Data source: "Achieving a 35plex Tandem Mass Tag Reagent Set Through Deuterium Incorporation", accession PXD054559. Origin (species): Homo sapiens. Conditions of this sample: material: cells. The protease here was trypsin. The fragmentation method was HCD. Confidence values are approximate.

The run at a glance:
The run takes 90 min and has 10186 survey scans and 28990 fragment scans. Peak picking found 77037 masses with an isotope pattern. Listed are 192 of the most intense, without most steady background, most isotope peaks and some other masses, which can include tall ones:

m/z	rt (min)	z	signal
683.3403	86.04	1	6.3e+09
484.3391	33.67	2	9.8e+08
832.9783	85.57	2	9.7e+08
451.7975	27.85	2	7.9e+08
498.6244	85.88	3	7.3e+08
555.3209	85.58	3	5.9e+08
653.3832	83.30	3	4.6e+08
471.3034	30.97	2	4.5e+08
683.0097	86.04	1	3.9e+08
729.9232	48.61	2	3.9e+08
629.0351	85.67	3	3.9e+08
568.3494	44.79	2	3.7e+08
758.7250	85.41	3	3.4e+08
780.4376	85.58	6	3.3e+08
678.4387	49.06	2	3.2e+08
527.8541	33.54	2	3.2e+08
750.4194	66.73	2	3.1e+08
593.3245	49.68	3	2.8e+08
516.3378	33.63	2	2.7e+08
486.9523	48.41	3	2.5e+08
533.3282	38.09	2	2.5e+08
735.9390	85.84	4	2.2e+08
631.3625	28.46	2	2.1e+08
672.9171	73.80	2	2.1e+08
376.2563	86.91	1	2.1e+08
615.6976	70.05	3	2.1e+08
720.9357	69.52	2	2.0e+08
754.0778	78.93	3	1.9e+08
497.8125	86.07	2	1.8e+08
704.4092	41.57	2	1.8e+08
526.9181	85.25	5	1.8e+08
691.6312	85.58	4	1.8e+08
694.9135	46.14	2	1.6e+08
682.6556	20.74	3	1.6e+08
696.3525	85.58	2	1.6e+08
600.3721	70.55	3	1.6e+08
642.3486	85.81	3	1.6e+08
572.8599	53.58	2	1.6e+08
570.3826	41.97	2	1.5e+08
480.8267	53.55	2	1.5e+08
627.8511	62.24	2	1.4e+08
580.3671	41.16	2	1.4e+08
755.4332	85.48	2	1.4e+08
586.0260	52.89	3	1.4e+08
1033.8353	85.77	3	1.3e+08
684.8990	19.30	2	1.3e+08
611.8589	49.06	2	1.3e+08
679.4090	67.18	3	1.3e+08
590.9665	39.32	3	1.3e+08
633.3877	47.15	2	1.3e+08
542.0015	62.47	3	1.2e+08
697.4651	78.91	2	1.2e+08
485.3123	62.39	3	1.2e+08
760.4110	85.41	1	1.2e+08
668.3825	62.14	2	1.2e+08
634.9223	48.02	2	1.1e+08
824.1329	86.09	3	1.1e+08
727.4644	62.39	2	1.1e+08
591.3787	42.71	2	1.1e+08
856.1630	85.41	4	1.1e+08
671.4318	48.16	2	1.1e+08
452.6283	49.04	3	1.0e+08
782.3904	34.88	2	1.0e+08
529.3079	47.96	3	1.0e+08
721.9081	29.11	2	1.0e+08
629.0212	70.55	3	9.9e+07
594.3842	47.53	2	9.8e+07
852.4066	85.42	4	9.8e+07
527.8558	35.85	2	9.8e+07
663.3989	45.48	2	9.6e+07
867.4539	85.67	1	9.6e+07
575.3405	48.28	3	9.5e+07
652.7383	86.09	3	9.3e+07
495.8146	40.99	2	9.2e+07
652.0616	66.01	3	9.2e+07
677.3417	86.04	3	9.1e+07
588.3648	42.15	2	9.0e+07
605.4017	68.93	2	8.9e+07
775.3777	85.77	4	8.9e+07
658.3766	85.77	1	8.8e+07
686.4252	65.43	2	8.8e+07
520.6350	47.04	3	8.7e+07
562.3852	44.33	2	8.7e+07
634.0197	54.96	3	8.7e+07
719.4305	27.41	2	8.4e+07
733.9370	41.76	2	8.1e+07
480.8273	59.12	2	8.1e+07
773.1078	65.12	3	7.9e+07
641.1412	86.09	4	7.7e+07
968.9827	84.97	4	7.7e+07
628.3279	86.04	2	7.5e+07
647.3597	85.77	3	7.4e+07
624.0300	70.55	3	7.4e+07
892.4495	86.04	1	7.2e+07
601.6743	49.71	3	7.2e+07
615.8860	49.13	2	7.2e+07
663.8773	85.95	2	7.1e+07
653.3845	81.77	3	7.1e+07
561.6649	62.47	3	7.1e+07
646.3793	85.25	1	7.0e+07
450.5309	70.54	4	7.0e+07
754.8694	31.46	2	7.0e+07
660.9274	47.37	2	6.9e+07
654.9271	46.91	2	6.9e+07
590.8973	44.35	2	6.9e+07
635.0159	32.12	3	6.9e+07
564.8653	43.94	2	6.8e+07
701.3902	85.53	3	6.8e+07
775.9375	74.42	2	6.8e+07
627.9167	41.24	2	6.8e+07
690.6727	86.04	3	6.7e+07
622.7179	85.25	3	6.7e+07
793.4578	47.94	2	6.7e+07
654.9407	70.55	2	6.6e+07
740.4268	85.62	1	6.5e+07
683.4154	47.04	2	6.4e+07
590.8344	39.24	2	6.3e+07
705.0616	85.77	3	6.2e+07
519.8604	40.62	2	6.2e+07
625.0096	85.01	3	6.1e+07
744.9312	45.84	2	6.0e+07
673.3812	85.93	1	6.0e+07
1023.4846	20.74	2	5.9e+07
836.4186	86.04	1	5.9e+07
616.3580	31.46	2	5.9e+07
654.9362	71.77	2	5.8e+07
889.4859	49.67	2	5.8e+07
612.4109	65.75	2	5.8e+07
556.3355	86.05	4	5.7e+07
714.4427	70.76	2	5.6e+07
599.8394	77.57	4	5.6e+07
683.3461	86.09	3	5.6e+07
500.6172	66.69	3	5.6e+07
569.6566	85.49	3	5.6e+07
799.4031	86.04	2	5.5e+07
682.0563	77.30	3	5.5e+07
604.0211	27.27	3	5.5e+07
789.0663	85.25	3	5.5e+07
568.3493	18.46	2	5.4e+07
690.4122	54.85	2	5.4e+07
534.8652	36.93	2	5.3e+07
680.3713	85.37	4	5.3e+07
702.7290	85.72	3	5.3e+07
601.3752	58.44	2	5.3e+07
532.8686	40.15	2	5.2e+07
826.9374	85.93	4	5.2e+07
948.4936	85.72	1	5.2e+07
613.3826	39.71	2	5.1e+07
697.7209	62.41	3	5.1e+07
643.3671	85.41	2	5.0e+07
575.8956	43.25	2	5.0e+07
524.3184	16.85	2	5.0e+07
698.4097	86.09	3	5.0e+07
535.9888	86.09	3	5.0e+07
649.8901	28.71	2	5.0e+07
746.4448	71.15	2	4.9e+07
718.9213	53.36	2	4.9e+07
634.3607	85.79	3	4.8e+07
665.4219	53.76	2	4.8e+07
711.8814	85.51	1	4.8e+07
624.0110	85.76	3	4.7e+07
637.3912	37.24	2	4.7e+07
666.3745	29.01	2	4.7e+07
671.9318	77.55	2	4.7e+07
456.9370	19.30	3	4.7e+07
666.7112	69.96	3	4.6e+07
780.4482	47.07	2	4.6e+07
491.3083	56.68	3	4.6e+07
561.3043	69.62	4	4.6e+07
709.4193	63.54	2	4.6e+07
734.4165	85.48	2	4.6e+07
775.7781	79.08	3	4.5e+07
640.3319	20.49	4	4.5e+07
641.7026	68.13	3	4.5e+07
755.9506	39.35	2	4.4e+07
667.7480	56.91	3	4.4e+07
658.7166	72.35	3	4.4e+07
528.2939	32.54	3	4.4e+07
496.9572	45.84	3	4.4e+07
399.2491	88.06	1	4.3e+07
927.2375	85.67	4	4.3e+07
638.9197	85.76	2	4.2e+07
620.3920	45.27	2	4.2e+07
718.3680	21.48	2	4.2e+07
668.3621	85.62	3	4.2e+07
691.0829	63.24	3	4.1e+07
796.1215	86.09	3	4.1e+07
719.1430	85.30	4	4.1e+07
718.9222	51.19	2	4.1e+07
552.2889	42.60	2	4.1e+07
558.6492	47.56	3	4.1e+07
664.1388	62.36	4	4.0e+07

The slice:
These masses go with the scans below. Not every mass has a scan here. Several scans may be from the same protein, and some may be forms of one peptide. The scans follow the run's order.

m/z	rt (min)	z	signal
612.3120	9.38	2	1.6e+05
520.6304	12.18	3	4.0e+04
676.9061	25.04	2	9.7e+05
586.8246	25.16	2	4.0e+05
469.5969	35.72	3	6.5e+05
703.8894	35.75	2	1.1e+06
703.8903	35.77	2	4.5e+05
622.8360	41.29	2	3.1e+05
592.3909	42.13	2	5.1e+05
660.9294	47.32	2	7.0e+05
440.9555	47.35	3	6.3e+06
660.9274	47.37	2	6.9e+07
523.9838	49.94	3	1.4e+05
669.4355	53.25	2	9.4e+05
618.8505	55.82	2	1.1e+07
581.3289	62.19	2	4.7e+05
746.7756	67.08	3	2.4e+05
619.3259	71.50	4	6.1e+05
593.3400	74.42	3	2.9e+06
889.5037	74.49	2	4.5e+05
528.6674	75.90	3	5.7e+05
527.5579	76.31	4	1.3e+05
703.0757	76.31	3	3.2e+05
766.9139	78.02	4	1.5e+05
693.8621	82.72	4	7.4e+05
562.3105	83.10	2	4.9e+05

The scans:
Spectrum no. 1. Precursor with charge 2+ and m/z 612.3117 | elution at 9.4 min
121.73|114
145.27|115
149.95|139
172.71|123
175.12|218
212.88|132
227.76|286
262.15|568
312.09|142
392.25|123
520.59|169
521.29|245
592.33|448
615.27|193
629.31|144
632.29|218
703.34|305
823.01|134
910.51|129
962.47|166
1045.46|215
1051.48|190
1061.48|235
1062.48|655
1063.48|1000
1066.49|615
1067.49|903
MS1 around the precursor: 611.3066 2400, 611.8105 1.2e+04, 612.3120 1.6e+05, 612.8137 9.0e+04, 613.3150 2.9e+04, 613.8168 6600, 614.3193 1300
Identified fragments: 175.12 [y1], 262.15 [y2], 632.29 [y6], 703.34 [y7], 392.25 [b1], 521.29 [b2], 592.33 [b3], 962.47 [b7], 615.27 [y6-NH3]
Call: [+304.2071]-SEAPSGESR
Conf.: secure

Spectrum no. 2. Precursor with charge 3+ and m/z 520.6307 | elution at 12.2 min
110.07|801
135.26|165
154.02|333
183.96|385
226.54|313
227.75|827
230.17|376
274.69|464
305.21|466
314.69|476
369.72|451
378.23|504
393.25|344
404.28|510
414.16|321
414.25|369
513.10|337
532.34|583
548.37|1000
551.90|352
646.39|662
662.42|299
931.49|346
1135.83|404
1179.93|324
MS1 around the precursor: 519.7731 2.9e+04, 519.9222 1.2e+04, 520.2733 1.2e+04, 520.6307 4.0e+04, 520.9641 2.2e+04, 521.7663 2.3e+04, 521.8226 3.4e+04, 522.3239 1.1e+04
Identified fragments: 548.37 [y2], 274.69 [y2++], 662.42 [y3], 404.28 [b1], 532.34 [b2], 646.39 [b3], 110.07 [H immonium], 305.21 [tag ion]
Call: [+304.2071]-VQNHDNPK[+304.2071]
Conf.: probable

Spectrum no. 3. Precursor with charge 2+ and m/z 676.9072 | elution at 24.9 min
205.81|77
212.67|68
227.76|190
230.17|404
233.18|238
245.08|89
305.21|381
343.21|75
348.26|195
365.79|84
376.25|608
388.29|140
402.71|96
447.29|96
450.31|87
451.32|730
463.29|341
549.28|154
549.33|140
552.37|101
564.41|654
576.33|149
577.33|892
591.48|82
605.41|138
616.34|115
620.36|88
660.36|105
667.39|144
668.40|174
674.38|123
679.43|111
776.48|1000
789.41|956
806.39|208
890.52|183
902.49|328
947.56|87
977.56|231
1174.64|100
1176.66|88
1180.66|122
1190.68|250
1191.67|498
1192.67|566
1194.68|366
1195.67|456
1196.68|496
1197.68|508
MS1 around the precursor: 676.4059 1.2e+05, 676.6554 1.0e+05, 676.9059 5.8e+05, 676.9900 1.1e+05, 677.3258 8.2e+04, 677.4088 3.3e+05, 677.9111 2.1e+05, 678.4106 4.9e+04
Identified fragments: 451.32 [y1], 564.41 [y2], 679.43 [y3], 776.48 [y4], 890.52 [y5], 977.56 [y6], 376.25 [b1], 463.29 [b2], 577.33 [b3], 674.38 [b4], 789.41 [b5], 902.49 [b6], 348.26 [a1], 549.33 [a3], 668.40 [prec-NH3++], 305.21 [tag ion]
Call: [+304.2071]-ASNPDLK[+304.2071]
Conf.: secure

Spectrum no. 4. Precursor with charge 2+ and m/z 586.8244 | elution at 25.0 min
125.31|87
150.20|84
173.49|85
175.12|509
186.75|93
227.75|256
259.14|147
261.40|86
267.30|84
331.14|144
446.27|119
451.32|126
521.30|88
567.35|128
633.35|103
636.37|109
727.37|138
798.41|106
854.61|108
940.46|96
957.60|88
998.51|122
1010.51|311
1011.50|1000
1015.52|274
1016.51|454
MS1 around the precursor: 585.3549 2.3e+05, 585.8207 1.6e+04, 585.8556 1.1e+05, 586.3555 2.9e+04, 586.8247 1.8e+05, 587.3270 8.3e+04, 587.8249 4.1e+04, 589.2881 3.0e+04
Identified fragments: 175.12 [y1], 446.27 [y4], 567.35 [b2], 727.37 [b3], 798.41 [b4], 998.51 [b6], 259.14 [y2-NH3], 331.14 [int(VC[+57.0215]A)]
Call: [+304.2071]-YVC[+57.0215]AVTR
Conf.: probable

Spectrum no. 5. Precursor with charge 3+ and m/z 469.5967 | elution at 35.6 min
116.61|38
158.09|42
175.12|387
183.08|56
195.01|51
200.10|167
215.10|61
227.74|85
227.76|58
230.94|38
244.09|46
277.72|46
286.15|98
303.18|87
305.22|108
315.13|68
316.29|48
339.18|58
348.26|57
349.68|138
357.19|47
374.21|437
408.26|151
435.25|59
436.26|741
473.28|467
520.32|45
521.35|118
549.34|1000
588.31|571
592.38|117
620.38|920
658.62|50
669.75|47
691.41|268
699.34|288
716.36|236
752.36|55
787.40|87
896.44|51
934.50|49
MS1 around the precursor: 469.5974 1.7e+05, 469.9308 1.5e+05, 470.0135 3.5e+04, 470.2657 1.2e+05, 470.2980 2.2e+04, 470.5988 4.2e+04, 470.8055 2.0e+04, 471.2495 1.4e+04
Identified fragments: 175.12 [y1], 303.18 [y2], 374.21 [y3], 473.28 [y4], 588.31 [y5], 716.36 [y6], 787.40 [y7], 436.26 [b1], 549.34 [b2], 620.38 [b3], 691.41 [b4], 934.50 [b6], 158.09 [y1-NH3], 286.15 [y2-NH3], 357.19 [y3-NH3], 699.34 [y6-NH3], 349.68 [y6-H2O++], 408.26 [a1], 521.35 [a2], 592.38 [a3], 200.10 [int(AQ)], 215.10 [int(DV)], 244.09 [int(QD)], 315.13 [int(AQD)], 305.22 [tag ion]
Call: [+304.2071]-MLAAQDVAQR
Conf.: secure

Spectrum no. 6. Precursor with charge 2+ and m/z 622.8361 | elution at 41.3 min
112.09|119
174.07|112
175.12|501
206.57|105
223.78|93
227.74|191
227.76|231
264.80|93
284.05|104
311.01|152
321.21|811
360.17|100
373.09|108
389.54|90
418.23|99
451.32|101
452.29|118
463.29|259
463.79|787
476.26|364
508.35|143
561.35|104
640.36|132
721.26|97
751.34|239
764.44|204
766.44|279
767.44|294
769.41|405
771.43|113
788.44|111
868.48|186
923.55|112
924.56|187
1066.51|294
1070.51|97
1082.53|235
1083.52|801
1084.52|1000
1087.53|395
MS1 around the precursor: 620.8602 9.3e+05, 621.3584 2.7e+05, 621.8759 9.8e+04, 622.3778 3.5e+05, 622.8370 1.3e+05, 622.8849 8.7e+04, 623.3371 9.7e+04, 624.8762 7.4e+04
Identified fragments: 175.12 [y1], 476.26 [y4], 452.29 [b1], 640.36 [b3], 769.41 [b4], 868.48 [b5], 360.17 [y3-NH3], 112.09 [R-NH3 immonium]
Call: [+304.2071]-FTSEVAMR
Conf.: probable

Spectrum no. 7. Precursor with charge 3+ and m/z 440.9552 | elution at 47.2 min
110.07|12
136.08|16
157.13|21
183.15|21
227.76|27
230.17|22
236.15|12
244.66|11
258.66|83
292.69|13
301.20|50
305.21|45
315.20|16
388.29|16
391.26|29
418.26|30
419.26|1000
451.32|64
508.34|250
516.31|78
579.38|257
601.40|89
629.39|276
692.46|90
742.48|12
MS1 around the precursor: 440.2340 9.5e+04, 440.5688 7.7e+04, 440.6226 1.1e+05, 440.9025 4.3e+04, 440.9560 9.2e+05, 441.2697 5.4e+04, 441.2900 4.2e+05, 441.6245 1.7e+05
Identified fragments: 451.32 [y1], 508.34 [y2], 579.38 [y3], 692.46 [y4], 419.26 [b1], 516.31 [b2], 629.39 [b3], 742.48 [b4], 391.26 [a1], 601.40 [a3], 305.21 [tag ion]
Call: [+304.2071]-NPLIAGK[+304.2071]
Conf.: secure

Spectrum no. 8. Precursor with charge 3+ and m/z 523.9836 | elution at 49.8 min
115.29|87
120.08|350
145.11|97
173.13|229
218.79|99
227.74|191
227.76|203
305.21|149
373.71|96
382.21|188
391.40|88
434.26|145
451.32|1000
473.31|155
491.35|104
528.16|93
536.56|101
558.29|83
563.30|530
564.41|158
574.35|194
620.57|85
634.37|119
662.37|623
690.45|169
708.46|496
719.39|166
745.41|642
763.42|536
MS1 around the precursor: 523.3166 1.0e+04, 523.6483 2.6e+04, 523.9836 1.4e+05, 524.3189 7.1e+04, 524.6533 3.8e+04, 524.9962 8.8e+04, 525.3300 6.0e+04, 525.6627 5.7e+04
Identified fragments: 451.32 [y1], 564.41 [y2], 708.46 [y4], 434.26 [b1], 563.30 [b2], 662.37 [b3], 763.42 [b4], 690.45 [y4-H2O], 745.41 [b4-H2O], 634.37 [a3], 305.21 [tag ion]
Call: [+304.2071]-EEVTVGSLK[+304.2071]
Conf.: secure

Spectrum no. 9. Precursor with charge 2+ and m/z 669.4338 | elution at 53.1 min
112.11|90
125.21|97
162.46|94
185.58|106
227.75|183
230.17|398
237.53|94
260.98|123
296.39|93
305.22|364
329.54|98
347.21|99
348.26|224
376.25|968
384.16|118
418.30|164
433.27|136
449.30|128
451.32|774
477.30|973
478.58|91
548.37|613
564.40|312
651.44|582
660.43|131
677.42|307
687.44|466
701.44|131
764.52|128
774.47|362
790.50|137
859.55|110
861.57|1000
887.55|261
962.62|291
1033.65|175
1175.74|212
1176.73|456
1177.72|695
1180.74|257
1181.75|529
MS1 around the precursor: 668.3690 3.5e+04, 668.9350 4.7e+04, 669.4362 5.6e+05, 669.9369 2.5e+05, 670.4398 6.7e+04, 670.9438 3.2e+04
Identified fragments: 451.32 [y1], 564.40 [y2], 651.44 [y3], 764.52 [y4], 861.57 [y5], 962.62 [y6], 376.25 [b1], 477.30 [b2], 687.44 [b4], 774.47 [b5], 887.55 [b6], 348.26 [a1], 449.30 [a2], 660.43 [prec-H2O++], 305.22 [tag ion]
Call: [+304.2071]-ATPLSIK[+304.2071]
Conf.: secure

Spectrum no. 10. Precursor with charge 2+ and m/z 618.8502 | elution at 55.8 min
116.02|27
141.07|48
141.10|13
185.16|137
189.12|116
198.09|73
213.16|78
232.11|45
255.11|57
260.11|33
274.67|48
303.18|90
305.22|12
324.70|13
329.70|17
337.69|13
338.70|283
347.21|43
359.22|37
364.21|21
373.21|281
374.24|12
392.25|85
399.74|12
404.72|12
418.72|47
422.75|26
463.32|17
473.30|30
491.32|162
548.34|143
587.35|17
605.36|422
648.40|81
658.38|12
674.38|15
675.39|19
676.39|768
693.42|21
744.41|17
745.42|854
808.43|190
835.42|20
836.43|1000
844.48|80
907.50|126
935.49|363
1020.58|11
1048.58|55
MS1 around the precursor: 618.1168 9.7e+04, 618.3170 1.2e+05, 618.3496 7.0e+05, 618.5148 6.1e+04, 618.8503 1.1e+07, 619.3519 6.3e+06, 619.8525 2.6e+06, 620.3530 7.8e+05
Identified fragments: 189.12 [y2], 392.25 [b1], 491.32 [b2], 548.34 [b3], 605.36 [b4], 676.39 [b5], 836.43 [b6], 935.49 [b7], 1048.58 [b8], 473.30 [b2-H2O], 587.35 [b4-H2O], 658.38 [b5-H2O], 463.32 [a2], 648.40 [a5], 808.43 [a6], 907.50 [a7], 1020.58 [a8], 185.16 [int(VL-CO)], 213.16 [int(VL)], 232.11 [int(C[+57.0215]V-CO)], 260.11 [int(C[+57.0215]V)], 305.22 [tag ion]
Call: [+304.2071]-SVGGAC[+57.0215]VLVA
Conf.: secure

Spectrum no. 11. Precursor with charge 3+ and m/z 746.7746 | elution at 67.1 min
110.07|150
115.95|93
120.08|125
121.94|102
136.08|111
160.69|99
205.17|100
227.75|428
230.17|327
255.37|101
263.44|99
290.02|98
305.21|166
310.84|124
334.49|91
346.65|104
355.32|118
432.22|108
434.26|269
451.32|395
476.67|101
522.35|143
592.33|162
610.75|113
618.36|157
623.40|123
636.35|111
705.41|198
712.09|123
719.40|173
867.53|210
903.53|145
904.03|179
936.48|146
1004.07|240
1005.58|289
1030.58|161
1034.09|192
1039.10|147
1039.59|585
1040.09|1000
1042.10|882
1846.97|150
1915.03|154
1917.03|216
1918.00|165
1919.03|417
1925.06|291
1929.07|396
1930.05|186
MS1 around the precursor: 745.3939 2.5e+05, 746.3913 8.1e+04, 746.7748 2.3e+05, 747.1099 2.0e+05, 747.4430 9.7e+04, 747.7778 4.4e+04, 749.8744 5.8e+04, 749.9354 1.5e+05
Identified fragments: 451.32 [y1], 522.35 [y2], 623.40 [y3], 867.53 [y5], 434.26 [b1], 592.33 [b3], 705.41 [b4], 1030.58 [b7-NH3], 120.08 [F immonium], 305.21 [tag ion]
Call: [+304.2071]-ESAIVSRPLNPFTAK[+304.2071]
Conf.: secure

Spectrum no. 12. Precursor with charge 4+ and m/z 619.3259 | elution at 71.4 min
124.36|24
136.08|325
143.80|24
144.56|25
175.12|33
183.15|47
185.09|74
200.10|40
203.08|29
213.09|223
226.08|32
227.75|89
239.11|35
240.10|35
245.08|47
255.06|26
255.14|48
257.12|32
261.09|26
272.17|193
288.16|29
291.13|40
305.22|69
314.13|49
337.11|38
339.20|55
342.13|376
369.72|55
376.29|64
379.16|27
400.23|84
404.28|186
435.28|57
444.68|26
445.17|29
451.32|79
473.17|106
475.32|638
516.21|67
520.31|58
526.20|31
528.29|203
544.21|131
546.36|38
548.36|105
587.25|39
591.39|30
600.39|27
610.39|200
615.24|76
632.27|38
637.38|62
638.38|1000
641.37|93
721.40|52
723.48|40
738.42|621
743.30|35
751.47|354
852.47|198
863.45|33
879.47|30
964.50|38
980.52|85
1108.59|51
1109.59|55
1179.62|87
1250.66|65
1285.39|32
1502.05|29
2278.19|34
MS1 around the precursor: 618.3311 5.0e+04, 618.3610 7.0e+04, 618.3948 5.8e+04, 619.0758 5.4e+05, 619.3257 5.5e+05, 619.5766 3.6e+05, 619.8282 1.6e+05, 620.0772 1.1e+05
Identified fragments: 175.12 [y1], 272.17 [y2], 400.23 [y3], 528.29 [y4], 641.37 [y5], 738.42 [y6], 369.72 [y6++], 852.47 [y7], 980.52 [y8], 1108.59 [y9], 1179.62 [y10], 1250.66 [y11], 404.28 [b1], 475.32 [b2], 638.38 [b3], 751.47 [b4], 255.14 [y2-NH3], 721.40 [y6-NH3], 376.29 [a1], 610.39 [a3], 723.48 [a4], 185.09 [int(PD-CO)], 200.10 [int(AQ)], 203.08 [int(MA)], 213.09 [int(PD)], 245.08 [int(DE)], 257.12 [int(QQ)], 261.09 [int(EM)], 339.20 [int(PLQ)], 342.13 [int(PDE)], 473.17 [int(PDEM)], 544.21 [int(PDEMA)], 615.24 [int(PDEMAA)], 136.08 [Y immonium], 305.22 [tag ion], 1109.59 [y9 isotope]
Call: [+304.2071]-VAYIPDEMAAQQNPLQQPR with an M+1 precursor
Conf.: secure

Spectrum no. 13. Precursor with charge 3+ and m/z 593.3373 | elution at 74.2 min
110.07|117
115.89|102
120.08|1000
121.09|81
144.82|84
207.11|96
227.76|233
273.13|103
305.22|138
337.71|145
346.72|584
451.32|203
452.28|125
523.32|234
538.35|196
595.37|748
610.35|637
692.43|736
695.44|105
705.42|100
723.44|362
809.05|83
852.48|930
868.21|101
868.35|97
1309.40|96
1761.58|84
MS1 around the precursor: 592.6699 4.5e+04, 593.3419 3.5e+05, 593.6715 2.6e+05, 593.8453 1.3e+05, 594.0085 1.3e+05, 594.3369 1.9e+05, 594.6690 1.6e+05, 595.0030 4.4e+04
Identified fragments: 451.32 [y1], 538.35 [y2], 595.37 [y3], 692.43 [y4], 346.72 [y4++], 452.28 [b1], 523.32 [b2], 610.35 [b3], 723.44 [b4], 852.48 [b5], 337.71 [y4-H2O++], 705.42 [b4-H2O], 695.44 [a4], 120.08 [F immonium], 305.22 [tag ion]
Call: [+304.2071]-FASLEFSPGSK[+304.2071]
Conf.: secure

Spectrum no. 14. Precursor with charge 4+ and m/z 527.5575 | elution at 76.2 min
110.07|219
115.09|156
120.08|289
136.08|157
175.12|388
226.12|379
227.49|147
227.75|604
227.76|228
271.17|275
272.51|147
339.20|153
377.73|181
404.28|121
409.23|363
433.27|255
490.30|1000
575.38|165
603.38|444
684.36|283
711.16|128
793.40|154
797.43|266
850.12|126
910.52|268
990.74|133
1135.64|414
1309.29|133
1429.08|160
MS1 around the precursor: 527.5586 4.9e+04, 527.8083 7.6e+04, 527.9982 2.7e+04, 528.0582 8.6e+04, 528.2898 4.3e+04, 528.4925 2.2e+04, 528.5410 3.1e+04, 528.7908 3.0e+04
Identified fragments: 175.12 [y1], 409.23 [y3], 684.36 [y5], 797.43 [y6], 910.52 [y7], 1135.64 [y9], 433.27 [b1], 490.30 [b2], 603.38 [b3], 575.38 [a3], 226.12 [int(QP)], 339.20 [int(PQL)], 110.07 [H immonium], 120.08 [F immonium]
Call: [+304.2071]-QGILGAQPQLIFQPHR
Conf.: secure

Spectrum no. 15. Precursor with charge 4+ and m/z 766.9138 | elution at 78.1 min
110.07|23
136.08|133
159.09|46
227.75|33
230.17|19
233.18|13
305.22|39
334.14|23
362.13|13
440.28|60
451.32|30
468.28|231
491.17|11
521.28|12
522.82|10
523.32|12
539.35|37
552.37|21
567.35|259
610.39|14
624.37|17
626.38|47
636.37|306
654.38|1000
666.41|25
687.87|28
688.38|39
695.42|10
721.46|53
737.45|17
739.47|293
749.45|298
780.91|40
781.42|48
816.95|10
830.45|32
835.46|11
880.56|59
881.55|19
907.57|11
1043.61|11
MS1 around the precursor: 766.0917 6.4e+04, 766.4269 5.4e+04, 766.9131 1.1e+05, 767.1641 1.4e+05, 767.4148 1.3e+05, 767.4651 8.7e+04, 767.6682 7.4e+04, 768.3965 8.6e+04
Identified fragments: 451.32 [y1], 552.37 [y2], 666.41 [y3], 695.42 [b4], 907.57 [b6], 522.82 [b7++], 687.87 [b10++], 780.91 [b11++], 830.45 [b12++], 835.46 [y4-NH3], 110.07 [H immonium], 136.08 [Y immonium], 159.09 [W immonium], 305.22 [tag ion], 523.32 [b7++ isotope], 688.38 [b10++ isotope], 781.42 [b11++ isotope]
Call: [+304.2071]-GPVHIVHSENWVVYQYWNTK[+304.2071]
Conf.: probable

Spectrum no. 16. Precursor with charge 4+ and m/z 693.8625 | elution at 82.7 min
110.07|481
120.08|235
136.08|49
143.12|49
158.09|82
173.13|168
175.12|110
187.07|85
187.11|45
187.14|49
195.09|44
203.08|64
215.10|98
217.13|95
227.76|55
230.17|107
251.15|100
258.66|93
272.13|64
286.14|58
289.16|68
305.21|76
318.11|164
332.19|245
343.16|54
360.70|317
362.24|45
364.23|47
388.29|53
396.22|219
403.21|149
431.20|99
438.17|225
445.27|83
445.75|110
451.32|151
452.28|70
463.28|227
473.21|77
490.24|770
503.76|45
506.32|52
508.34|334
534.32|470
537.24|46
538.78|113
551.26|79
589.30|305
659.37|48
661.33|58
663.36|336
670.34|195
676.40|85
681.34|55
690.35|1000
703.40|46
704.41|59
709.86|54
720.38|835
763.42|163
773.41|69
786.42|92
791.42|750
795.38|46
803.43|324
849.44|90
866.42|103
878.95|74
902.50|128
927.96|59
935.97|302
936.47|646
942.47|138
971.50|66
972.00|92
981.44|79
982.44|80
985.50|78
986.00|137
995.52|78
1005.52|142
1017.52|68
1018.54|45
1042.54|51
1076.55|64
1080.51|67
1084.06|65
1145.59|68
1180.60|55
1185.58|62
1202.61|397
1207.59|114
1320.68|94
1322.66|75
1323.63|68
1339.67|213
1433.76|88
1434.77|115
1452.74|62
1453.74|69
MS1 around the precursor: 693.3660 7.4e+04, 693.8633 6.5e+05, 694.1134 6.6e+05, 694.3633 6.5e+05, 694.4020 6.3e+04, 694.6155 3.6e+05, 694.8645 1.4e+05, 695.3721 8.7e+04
Identified fragments: 175.12 [y1], 289.16 [y3], 403.21 [y4], 490.24 [y5], 589.30 [y6], 690.35 [y7], 803.43 [y8], 902.50 [y9], 1017.52 [y10], 1145.59 [y11], 1202.61 [y12], 1339.67 [y13], 670.34 [y13++], 1452.74 [y14], 661.33 [y19+++], 362.24 [b1], 463.28 [b2], 534.32 [b3], 663.36 [b4], 720.38 [b5], 791.42 [b6], 1005.52 [b8], 1076.55 [b9], 1207.59 [b10], 1320.68 [b11], 1433.76 [b12], 935.97 [b16++], 985.50 [b17++], 158.09 [y1-NH3], 272.13 [y3-NH3], 473.21 [y5-NH3], 1185.58 [y12-NH3], 445.27 [b2-H2O], 773.41 [b6-H2O], 1084.06 [b19-NH3++], 506.32 [a3], 763.42 [a6], 187.07 [int(EG)], 187.11 [int(VS)], 195.09 [int(HG)], 203.08 [int(AM)], 215.10 [int(VD)], 251.15 [int(LH)], 286.14 [int(AVD)], 318.11 [int(DAM)], 343.16 [int(QDV)], 364.23 [int(LLH)], 431.20 [int(DAML)], 438.17 [int(HGQD)], 110.07 [H immonium], 305.21 [tag ion], 936.47 [b16++ isotope], 986.00 [b17++ isotope], 1434.77 [b12 isotope], 1453.74 [y14 isotope]
Call: [+304.2071]-GTAEGAVDAMLLHGQDVITVSNGGR
Conf.: secure

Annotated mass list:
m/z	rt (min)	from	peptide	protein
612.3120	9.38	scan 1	[+304.2071]-SEAPSGESR	EIF3C (or a close relative)
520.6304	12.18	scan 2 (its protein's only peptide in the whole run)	[+304.2071]-VQNHDNPK[+304.2071]	ABCB7 (rests on one peptide)
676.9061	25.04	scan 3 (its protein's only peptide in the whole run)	[+304.2071]-ASNPDLK[+304.2071]	SMARCE1 (rests on one peptide)
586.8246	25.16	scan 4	[+304.2071]-YVC[+57.0215]AVTR	NOSIP
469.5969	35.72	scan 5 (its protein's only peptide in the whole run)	[+304.2071]-MLAAQDVAQR	RPS14 (rests on one peptide)
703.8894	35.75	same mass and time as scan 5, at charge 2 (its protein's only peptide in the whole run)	[+304.2071]-MLAAQDVAQR	RPS14 (rests on one peptide)
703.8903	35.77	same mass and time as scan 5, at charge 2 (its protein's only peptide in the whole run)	[+304.2071]-MLAAQDVAQR	RPS14 (rests on one peptide)
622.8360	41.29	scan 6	[+304.2071]-FTSEVAMR	SACS
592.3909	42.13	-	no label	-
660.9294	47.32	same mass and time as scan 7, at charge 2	[+304.2071]-NPLIAGK[+304.2071]	SNRPD2
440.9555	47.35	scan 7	[+304.2071]-NPLIAGK[+304.2071]	SNRPD2
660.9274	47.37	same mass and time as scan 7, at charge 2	[+304.2071]-NPLIAGK[+304.2071]	SNRPD2
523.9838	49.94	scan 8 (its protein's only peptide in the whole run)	[+304.2071]-EEVTVGSLK[+304.2071]	STING1 (rests on one peptide)
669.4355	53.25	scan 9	[+304.2071]-ATPLSIK[+304.2071]	SACS
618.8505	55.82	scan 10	[+304.2071]-SVGGAC[+57.0215]VLVA	RPL27A
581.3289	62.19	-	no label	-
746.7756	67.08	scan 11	[+304.2071]-ESAIVSRPLNPFTAK[+304.2071]	NOSIP
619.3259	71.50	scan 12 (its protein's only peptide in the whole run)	[+304.2071]-VAYIPDEMAAQQNPLQQPR with an M+1 precursor	IGF2BP3 (rests on one peptide)
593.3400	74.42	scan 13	[+304.2071]-FASLEFSPGSK[+304.2071]	EMC1
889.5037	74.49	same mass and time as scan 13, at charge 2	[+304.2071]-FASLEFSPGSK[+304.2071]	EMC1
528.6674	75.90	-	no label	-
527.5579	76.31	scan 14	[+304.2071]-QGILGAQPQLIFQPHR	CCAR2
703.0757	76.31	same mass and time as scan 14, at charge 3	[+304.2071]-QGILGAQPQLIFQPHR	CCAR2
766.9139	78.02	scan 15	[+304.2071]-GPVHIVHSENWVVYQYWNTK[+304.2071]	EMC1
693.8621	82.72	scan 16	[+304.2071]-GTAEGAVDAMLLHGQDVITVSNGGR	EMC1
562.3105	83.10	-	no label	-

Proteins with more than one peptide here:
- Scans 4 and 11: 2 peptides of Nitric oxide synthase-interacting protein (NOSIP, Q9Y314). These scans cover residues 118-132 and 221-227 of its 301 residues.
- Scans 6 and 9: 2 peptides of Sacsin (SACS, Q9NZJ4). These scans cover residues 3711-3717 and 4552-4559 of its 4579 residues.
- Scans 13, 15 and 16: 3 peptides of ER membrane protein complex subunit 1 (EMC1, Q8N766). These scans cover residues 42-52, 81-105 and 780-799 of its 993 residues.